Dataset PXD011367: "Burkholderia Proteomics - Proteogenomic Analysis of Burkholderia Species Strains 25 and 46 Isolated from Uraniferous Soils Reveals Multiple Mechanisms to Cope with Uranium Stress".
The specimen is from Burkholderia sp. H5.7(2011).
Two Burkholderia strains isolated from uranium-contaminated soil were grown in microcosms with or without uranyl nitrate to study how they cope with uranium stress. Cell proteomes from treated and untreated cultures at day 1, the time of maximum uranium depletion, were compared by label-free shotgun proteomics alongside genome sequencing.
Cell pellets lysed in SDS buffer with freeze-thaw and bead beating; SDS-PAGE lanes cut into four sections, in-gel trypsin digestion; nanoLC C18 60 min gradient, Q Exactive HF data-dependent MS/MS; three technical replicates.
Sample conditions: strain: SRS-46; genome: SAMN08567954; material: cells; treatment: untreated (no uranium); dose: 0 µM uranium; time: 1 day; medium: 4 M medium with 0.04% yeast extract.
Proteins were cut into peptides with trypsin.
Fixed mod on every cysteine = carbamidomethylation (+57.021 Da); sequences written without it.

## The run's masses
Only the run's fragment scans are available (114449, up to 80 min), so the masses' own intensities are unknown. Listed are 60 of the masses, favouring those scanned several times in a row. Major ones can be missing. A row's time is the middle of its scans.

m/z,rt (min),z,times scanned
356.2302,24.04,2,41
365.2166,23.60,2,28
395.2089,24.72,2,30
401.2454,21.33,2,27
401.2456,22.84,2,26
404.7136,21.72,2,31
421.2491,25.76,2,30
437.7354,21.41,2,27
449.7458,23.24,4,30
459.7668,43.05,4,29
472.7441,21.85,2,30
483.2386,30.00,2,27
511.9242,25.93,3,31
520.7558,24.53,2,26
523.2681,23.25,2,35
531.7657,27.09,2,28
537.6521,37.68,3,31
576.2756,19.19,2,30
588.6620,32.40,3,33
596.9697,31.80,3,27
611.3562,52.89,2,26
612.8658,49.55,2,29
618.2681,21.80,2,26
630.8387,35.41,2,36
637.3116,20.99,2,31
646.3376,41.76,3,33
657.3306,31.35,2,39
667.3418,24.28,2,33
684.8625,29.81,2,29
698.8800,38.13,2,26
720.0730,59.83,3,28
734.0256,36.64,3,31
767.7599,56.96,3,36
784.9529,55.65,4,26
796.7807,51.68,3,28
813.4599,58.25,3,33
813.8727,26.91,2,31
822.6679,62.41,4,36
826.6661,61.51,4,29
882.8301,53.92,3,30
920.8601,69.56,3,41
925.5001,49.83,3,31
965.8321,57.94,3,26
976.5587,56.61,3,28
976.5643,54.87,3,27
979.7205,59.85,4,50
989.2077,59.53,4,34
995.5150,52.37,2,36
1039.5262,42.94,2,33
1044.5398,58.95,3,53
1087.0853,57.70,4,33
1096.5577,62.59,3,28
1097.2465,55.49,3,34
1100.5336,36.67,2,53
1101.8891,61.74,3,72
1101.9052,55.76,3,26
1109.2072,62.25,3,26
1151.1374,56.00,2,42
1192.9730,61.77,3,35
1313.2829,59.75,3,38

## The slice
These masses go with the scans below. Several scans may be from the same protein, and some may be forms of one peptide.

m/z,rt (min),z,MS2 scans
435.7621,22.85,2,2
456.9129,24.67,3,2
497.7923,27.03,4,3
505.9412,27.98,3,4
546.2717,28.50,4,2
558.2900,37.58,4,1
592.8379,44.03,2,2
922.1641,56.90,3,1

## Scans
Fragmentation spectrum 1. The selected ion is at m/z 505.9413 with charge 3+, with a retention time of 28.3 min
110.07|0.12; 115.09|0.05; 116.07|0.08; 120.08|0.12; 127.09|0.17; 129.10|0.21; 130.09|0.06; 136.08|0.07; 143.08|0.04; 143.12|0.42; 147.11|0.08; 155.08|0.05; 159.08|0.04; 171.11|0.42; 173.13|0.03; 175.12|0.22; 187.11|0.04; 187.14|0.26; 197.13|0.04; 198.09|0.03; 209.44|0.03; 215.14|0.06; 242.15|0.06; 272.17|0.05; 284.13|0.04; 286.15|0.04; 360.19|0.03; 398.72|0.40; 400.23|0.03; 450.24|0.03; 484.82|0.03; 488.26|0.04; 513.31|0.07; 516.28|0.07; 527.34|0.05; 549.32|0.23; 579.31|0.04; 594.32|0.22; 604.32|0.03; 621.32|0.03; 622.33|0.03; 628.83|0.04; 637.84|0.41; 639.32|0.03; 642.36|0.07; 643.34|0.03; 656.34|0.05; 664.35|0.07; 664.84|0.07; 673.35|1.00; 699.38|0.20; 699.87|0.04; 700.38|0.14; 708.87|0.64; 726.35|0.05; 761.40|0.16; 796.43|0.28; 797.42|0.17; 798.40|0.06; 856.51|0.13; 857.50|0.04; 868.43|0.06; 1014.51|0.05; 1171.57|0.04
Candidate: VAASGVNRPDVFQR (confidence 0.99)
Marked peaks: 175.12 [y(1)]; 450.24 [y(3)]; 549.32 [y(4)]; 664.35 [y(5)]; 761.40 [y(6)]; 516.28 [y(8)^2+]; 594.32 [y(10)^2+]; 637.84 [y(11)^2+]; 673.35 [y(12)^2+]; 708.87 [y(13)^2+]; 171.11 [b(2)]; 242.15 [b(3)]; 286.15 [y(2)-NH3]; 1014.51 [y(8)-NH3]; 628.83 [y(11)-H2O^2+]; 664.84 [y(12)-NH3^2+]; 699.87 [y(13)-H2O^2+]; 143.12 [a(2)]; 115.09 [internal-AA-CO]; 143.08 [internal-AA]; 159.08 [internal-AS]; 120.08 [imm F]

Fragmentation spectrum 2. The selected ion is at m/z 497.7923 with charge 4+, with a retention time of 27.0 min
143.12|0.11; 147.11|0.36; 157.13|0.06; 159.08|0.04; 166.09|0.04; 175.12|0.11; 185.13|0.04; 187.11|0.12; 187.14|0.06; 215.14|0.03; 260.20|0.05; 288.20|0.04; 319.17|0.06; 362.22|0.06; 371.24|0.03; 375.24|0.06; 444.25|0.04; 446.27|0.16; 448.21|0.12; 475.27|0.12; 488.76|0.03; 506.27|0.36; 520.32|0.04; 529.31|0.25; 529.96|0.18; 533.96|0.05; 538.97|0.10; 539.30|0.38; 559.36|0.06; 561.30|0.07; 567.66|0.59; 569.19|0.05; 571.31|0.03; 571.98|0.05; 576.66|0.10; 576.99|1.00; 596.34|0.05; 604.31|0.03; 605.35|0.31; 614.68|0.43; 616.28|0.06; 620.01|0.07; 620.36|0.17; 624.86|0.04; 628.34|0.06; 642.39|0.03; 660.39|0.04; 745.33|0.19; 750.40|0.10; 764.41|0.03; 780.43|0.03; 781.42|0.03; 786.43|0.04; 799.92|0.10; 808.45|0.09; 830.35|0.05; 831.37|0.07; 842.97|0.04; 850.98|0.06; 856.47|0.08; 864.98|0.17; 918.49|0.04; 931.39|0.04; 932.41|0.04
Candidate: LAERPRPEPQRGEVLLK (confidence 0.50) or LAERPRPEPQRGEVLIK (confidence 0.50)
Mass alone cannot separate the I and L versions.
Marked peaks, taking the likeliest candidate: 147.11 [y(1)]; 260.20 [y(2)]; 187.14 [y(3)^2+]; 520.32 [y(9)^2+]; 185.13 [b(2)]; 362.22 [b(6)^2+]; 475.27 [b(8)^2+]; 444.25 [b(11)^3+]; 506.27 [b(13)^3+]; 808.45 [b(14)^2+]; 539.30 [b(14)^3+]; 864.98 [b(15)^2+]; 576.99 [b(15)^3+]; 614.68 [b(16)^3+]; 750.40 [b(13)-NH3^2+]; 799.92 [b(14)-NH3^2+]; 856.47 [b(15)-NH3^2+]; 157.13 [a(2)]

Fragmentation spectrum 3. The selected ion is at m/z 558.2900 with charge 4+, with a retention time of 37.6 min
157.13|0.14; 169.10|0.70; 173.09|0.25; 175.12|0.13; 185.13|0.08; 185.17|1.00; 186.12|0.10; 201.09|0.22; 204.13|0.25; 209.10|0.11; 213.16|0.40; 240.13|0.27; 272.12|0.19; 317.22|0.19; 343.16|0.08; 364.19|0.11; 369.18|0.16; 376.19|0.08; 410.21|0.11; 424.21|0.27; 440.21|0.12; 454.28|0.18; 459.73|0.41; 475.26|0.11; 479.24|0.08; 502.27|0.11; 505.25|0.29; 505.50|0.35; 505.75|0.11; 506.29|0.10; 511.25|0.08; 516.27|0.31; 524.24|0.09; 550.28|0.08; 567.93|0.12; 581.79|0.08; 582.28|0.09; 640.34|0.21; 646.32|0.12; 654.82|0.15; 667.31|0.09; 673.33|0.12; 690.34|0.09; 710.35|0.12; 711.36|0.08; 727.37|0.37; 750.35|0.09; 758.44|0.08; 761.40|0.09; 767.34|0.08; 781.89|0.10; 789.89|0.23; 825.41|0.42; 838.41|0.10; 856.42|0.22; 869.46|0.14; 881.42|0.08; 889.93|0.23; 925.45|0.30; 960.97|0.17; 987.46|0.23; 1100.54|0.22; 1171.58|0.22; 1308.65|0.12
Candidate: VLPAAEAAQAHALMESGEHIGK (confidence 0.99)
Marked peaks: 204.13 [y(2)]; 317.22 [y(3)]; 454.28 [y(4)]; 640.34 [y(6)]; 727.37 [y(7)]; 364.19 [y(7)^2+]; 856.42 [y(8)]; 987.46 [y(9)]; 1100.54 [y(10)]; 1171.58 [y(11)]; 654.82 [y(12)^2+]; 690.34 [y(13)^2+]; 789.89 [y(15)^2+]; 825.41 [y(16)^2+]; 889.93 [y(17)^2+]; 925.45 [y(18)^2+]; 960.97 [y(19)^2+]; 673.33 [y(20)^3+]; 505.25 [y(20)^4+]; 213.16 [b(2)]; 186.12 [y(2)-H2O]; 710.35 [y(7)-NH3]; 838.41 [y(8)-H2O]; 646.32 [y(12)-NH3^2+]; 881.42 [y(17)-NH3^2+]; 185.17 [a(2)]; 157.13 [internal-AL-CO]; 169.10 [internal-PA]; 173.09 [internal-AE-CO]; 185.13 [internal-AL]; 201.09 [internal-AE]; 209.10 [internal-AH]; 240.13 [internal-PAA]; 272.12 [internal-AAE]; 343.16 [internal-AAEA]; 369.18 [internal-PAAE]; 440.21 [internal-PAAEA]; 511.25 [internal-PAAEAA]; 505.50 [y(20)^4+ isotope]

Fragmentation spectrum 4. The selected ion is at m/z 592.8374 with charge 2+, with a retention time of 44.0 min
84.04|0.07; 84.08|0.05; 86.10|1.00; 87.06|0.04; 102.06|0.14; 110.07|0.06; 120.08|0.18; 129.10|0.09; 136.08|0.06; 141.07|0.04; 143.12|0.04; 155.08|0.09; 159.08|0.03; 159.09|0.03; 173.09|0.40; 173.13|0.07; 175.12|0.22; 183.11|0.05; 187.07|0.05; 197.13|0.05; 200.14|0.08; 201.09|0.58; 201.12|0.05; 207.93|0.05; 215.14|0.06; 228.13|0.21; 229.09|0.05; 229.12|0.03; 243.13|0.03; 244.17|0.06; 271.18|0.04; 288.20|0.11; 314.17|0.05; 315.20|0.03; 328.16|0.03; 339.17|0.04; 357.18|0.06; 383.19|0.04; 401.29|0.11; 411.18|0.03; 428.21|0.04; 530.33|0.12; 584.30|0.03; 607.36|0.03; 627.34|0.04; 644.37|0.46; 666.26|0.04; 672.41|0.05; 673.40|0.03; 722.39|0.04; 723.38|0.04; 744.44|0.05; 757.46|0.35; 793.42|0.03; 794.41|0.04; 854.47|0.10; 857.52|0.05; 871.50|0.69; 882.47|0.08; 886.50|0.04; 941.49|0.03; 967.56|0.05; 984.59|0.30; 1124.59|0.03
Candidate: AEINLNEILR (confidence 0.99)
Marked peaks: 175.12 [y(1)]; 288.20 [y(2)]; 401.29 [y(3)]; 530.33 [y(4)]; 644.37 [y(5)]; 757.46 [y(6)]; 871.50 [y(7)]; 984.59 [y(8)]; 201.09 [b(2)]; 314.17 [b(3)]; 428.21 [b(4)]; 271.18 [y(2)-NH3]; 627.34 [y(5)-NH3]; 854.47 [y(7)-NH3]; 967.56 [y(8)-NH3]; 411.18 [b(4)-NH3]; 173.09 [a(2)]; 200.14 [internal-IN-CO]; 215.14 [internal-EI-CO]; 228.13 [internal-IN]; 243.13 [internal-EI]; 339.17 [internal-EIN-H2O]; 357.18 [internal-EIN]; 84.04 [imm E-H2O]; 86.10 [imm L/I]; 87.06 [imm N]; 102.06 [imm E]

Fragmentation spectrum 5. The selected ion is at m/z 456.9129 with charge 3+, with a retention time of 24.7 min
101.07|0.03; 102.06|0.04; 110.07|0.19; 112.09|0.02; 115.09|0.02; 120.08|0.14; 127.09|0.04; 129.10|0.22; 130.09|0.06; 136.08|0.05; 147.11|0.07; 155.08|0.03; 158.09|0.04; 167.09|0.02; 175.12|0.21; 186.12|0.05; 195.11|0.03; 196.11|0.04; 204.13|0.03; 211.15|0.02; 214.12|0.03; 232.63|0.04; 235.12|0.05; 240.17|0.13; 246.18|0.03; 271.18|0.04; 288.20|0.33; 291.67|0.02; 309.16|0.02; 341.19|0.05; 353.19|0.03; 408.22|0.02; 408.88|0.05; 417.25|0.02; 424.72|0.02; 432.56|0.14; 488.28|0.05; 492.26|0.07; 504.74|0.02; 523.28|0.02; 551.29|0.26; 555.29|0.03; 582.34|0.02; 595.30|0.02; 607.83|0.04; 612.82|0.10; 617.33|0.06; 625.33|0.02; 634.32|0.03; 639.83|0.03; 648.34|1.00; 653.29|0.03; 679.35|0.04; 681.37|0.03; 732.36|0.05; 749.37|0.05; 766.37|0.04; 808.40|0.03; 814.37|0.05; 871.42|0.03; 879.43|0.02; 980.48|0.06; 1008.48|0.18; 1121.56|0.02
Candidate: no peptide assigned

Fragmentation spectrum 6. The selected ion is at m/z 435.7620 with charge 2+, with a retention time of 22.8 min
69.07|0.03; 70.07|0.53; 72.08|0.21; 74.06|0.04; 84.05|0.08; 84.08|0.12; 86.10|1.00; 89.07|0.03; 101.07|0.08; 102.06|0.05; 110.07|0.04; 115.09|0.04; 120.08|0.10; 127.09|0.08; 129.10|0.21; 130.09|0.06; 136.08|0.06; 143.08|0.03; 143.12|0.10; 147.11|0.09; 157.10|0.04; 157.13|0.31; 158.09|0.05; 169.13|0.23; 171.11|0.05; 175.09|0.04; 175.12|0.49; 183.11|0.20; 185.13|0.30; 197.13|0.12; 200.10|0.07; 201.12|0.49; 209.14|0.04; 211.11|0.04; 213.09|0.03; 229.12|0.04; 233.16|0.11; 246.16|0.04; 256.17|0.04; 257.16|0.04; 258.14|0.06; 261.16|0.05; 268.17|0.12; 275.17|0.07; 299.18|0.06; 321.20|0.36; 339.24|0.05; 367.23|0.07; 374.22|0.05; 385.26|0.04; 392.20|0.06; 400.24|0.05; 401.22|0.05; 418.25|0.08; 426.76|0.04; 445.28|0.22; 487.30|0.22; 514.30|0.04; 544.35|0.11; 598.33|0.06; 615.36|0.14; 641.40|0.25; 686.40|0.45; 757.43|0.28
Candidate: IAAQLQAR (confidence 0.99)
Marked peaks: 175.12 [y(1)]; 246.16 [y(2)]; 374.22 [y(3)]; 487.30 [y(4)]; 615.36 [y(5)]; 686.40 [y(6)]; 757.43 [y(7)]; 185.13 [b(2)]; 256.17 [b(3)]; 158.09 [y(1)-NH3]; 598.33 [y(5)-NH3]; 157.13 [a(2)]; 426.76 [prec-H2O^2+]; 84.05 [imm Q-NH3]; 86.10 [imm L/I]; 101.07 [imm Q]

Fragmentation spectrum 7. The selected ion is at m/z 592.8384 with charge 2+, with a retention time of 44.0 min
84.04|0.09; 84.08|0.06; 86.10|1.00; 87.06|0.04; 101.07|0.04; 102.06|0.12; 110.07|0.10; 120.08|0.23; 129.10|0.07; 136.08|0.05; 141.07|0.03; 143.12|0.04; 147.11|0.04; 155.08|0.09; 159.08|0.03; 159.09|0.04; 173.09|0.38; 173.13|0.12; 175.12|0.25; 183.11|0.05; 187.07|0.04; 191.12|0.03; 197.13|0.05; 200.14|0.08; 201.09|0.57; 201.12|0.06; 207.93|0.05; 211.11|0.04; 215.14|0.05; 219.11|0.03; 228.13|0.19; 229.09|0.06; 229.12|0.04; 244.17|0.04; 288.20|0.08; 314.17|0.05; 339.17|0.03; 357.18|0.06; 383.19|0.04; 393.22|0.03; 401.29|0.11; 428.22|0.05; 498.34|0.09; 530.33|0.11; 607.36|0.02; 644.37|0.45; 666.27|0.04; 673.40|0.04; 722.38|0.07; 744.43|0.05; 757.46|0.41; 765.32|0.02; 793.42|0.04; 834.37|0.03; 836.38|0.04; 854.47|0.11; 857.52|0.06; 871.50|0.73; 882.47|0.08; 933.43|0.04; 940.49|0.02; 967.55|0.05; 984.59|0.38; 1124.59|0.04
The same precursor as scan 4 and at about the same time. Shared peaks include scan 4's y(1), y(2), y(3), y(4), y(5), y(6), y(7) and y(8).
Candidate: AEINLNEILR (confidence 0.99)
Marked peaks: 175.12 [y(1)]; 288.20 [y(2)]; 401.29 [y(3)]; 530.33 [y(4)]; 644.37 [y(5)]; 757.46 [y(6)]; 871.50 [y(7)]; 984.59 [y(8)]; 201.09 [b(2)]; 314.17 [b(3)]; 428.22 [b(4)]; 854.47 [y(7)-NH3]; 967.55 [y(8)-NH3]; 173.09 [a(2)]; 200.14 [internal-IN-CO]; 228.13 [internal-IN]; 339.17 [internal-EIN-H2O]; 357.18 [internal-EIN]; 84.04 [imm E-H2O]; 86.10 [imm L/I]; 87.06 [imm N]; 102.06 [imm E]

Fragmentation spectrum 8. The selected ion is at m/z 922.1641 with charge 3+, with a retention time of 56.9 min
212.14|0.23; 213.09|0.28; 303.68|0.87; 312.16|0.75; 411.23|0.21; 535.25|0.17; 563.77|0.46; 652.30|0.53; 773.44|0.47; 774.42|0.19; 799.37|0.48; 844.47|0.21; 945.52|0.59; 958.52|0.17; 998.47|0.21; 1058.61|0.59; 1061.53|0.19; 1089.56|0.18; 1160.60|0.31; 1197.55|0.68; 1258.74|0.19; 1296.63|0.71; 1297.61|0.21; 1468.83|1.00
Candidate: SHIDQAFAQAGAVPDVVLTAIDADVIK (confidence 0.90)
Marked peaks: 773.44 [y(7)]; 844.47 [y(8)]; 945.52 [y(9)]; 1058.61 [y(10)]; 1468.83 [y(14)]; 652.30 [b(6)]; 799.37 [b(7)]; 998.47 [b(9)]; 535.25 [b(10)^2+]; 563.77 [b(11)^2+]; 1197.55 [b(12)]; 1296.63 [b(13)]; 213.09 [internal-PD]; 312.16 [internal-VPD]

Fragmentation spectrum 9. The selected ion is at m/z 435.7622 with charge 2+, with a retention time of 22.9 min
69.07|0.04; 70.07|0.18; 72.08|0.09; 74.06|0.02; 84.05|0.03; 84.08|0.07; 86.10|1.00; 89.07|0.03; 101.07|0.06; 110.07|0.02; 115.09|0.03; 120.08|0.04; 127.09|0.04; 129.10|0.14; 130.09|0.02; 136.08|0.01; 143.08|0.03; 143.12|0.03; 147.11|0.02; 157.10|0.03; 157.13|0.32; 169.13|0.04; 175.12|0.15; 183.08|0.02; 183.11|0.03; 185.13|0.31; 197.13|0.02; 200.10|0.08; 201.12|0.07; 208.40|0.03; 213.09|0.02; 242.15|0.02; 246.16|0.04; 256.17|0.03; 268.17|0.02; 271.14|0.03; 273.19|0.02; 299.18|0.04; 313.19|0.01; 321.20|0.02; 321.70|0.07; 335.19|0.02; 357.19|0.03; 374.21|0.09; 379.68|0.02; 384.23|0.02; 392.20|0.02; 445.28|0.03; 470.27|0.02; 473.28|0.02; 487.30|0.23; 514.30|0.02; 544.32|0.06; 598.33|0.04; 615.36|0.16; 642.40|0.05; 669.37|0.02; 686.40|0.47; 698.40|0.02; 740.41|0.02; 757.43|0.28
Same precursor as scan 6 and at about the same time. Recurring here: that scan's b(3), y(1), y(2), y(3), y(4), y(5), y(6) and y(7).
Candidate: IAAQLQAR (confidence 0.99)
Marked peaks: 175.12 [y(1)]; 246.16 [y(2)]; 374.21 [y(3)]; 487.30 [y(4)]; 615.36 [y(5)]; 686.40 [y(6)]; 757.43 [y(7)]; 185.13 [b(2)]; 256.17 [b(3)]; 384.23 [b(4)]; 357.19 [y(3)-NH3]; 470.27 [y(4)-NH3]; 598.33 [y(5)-NH3]; 669.37 [y(6)-NH3]; 335.19 [y(6)-NH3^2+]; 740.41 [y(7)-NH3]; 157.13 [a(2)]; 115.09 [internal-AA-CO]; 143.08 [internal-AA]; 200.10 [internal-AQ]; 242.15 [internal-QL]; 271.14 [internal-AAQ]; 313.19 [internal-AQL]; 84.05 [imm Q-NH3]; 86.10 [imm L/I]; 101.07 [imm Q]

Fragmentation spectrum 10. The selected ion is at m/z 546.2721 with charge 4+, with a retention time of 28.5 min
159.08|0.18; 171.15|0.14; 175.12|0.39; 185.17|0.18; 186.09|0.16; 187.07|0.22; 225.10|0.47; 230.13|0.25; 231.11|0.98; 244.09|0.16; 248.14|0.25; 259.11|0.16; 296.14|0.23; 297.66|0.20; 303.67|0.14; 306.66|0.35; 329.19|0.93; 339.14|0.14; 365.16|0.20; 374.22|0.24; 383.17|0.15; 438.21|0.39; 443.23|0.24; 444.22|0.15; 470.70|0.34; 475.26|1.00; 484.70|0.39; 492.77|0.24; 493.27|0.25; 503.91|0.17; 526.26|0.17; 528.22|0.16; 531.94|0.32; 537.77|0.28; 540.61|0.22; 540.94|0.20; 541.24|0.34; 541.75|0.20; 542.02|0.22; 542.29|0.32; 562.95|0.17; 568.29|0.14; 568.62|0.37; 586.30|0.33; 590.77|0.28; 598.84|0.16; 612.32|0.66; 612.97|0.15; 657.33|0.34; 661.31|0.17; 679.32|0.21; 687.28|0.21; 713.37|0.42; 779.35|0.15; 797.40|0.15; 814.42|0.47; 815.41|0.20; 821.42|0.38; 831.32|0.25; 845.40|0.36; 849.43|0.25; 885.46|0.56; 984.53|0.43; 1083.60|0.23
Candidate: QFADQDSGHLVVATTHTQAR (confidence 0.99)
Marked peaks: 175.12 [y(1)]; 374.22 [y(3)]; 475.26 [y(4)]; 612.32 [y(5)]; 306.66 [y(5)^2+]; 713.37 [y(6)]; 814.42 [y(7)]; 885.46 [y(8)]; 443.23 [y(8)^2+]; 984.53 [y(9)]; 492.77 [y(9)^2+]; 1083.60 [y(10)]; 598.84 [y(11)^2+]; 493.27 [y(14)^3+]; 297.66 [y(5)-H2O^2+]; 797.40 [y(7)-NH3]; 259.11 [b(2)-NH3]; 687.28 [b(6)-H2O]; 484.70 [b(9)-H2O^2+]; 541.24 [b(10)-H2O^2+]; 590.77 [b(11)-H2O^2+]; 845.40 [b(16)-H2O^2+]; 248.14 [a(2)]; 159.08 [internal-AD-CO]; 187.07 [internal-AD]; 244.09 [internal-DQ]; 438.21 [internal-HTQA]

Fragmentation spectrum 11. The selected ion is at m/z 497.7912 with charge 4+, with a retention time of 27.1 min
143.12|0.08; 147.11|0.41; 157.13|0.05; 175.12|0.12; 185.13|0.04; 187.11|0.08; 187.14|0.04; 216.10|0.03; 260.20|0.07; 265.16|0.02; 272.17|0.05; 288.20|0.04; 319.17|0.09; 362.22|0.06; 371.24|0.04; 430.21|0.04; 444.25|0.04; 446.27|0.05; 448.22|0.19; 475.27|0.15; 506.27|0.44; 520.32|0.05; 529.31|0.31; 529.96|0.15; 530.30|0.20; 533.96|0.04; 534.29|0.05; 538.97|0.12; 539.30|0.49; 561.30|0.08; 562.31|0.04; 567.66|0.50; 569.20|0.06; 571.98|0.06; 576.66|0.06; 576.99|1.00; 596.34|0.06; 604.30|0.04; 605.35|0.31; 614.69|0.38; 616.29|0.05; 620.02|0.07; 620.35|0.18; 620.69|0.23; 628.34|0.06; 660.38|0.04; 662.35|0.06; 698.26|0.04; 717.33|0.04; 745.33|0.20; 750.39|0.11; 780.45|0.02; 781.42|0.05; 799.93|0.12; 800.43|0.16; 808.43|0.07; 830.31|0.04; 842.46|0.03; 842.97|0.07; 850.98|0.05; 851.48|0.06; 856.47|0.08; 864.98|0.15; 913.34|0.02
Candidate: LAERPRPEPQRGEVLLK (confidence 0.50) or LAERPRPEPQRGEVLIK (confidence 0.50)
Mass alone cannot separate the I and L versions.
Marked peaks, taking the likeliest candidate: 147.11 [y(1)]; 260.20 [y(2)]; 187.14 [y(3)^2+]; 520.32 [y(9)^2+]; 185.13 [b(2)]; 362.22 [b(6)^2+]; 475.27 [b(8)^2+]; 444.25 [b(11)^3+]; 506.27 [b(13)^3+]; 808.43 [b(14)^2+]; 539.30 [b(14)^3+]; 864.98 [b(15)^2+]; 576.99 [b(15)^3+]; 614.69 [b(16)^3+]; 750.39 [b(13)-NH3^2+]; 799.93 [b(14)-NH3^2+]; 856.47 [b(15)-NH3^2+]; 157.13 [a(2)]; 800.43 [b(14)-NH3^2+ isotope]

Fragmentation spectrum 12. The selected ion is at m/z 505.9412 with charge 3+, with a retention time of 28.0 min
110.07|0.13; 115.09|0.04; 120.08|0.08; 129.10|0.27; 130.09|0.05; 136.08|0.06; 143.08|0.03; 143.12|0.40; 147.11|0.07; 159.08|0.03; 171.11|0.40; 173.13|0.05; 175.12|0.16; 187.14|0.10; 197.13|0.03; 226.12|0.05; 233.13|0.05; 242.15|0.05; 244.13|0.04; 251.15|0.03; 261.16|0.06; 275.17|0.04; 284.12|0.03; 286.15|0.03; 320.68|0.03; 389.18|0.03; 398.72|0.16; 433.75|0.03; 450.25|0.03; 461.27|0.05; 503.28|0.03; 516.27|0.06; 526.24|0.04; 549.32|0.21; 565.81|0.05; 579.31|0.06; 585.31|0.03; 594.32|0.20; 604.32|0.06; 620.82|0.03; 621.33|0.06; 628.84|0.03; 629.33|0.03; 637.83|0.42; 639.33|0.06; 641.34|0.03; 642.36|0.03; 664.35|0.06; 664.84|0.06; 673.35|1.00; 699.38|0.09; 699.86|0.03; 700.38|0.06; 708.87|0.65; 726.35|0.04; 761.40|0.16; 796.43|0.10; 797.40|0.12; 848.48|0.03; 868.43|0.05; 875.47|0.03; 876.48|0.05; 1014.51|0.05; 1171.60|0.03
The same precursor as scan 1 and at about the same time. The peaks in common include that scan's y(3), y(4), y(6), y(8)^2+, y(10)^2+, y(11)^2+, y(12)^2+ and y(13)^2+.
Candidate: VAASGVNRPDVFQR (confidence 0.99)
Marked peaks: 175.12 [y(1)]; 450.25 [y(3)]; 549.32 [y(4)]; 761.40 [y(6)]; 516.27 [y(8)^2+]; 565.81 [y(9)^2+]; 594.32 [y(10)^2+]; 637.83 [y(11)^2+]; 673.35 [y(12)^2+]; 708.87 [y(13)^2+]; 171.11 [b(2)]; 242.15 [b(3)]; 286.15 [y(2)-NH3]; 1014.51 [y(8)-NH3]; 628.84 [y(11)-H2O^2+]; 629.33 [y(11)-NH3^2+]; 664.84 [y(12)-NH3^2+]; 699.86 [y(13)-H2O^2+]; 143.12 [a(2)]; 115.09 [internal-AA-CO]; 143.08 [internal-AA]; 159.08 [internal-AS]; 226.12 [internal-SGV-H2O]; 244.13 [internal-SGV]; 120.08 [imm F]
Likely also present: YRNIGISAHIDAGK (3+, m/z 505.61): 147.11 [y(1)]; 275.17 [y(3)]; 503.28 [y(5)]; 604.32 [b(5)]; 875.47 [b(8)]

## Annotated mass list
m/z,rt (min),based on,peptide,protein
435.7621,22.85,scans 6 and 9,IAAQLQAR,a variant or close relative of NAD(P)H-quinone oxidoreductase (A0AAW3NAE3)
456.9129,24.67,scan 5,unlabelled,-
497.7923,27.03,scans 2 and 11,LAERPRPEPQRGEVLLK (I or L uncertain),NAD(P)H-quinone oxidoreductase (A0AAW3NAE3)
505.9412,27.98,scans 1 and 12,VAASGVNRPDVFQR,NAD(P)H-quinone oxidoreductase (A0AAW3NAE3)
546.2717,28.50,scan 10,QFADQDSGHLVVATTHTQAR,"Bacterial regulatory helix-turn-helix, lysR family protein (A0AA89CC39)"
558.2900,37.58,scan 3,VLPAAEAAQAHALMESGEHIGK,NAD(P)H-quinone oxidoreductase (A0AAW3NAE3)
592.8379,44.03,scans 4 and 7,AEINLNEILR,NAD(P)H-quinone oxidoreductase (A0AAW3NAE3)
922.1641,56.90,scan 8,SHIDQAFAQAGAVPDVVLTAIDADVIK,"Bacterial regulatory helix-turn-helix, lysR family protein (A0AA89CC39)"

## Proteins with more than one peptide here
- Scans 1, 2, 3, 4, 6, 7, 9, 11 and 12: 5 peptides of NAD(P)H-quinone oxidoreductase (WK53_00640, A0AAW3NAE3, Burkholderia ubonensis) or of its close relatives.
- Scans 8 and 10: 2 peptides of Bacterial regulatory helix-turn-helix, lysR family protein (DM43_3549, A0AA89CC39, Burkholderia cepacia). These scans cover residues 86-105 and 205-231 of its 308 residues.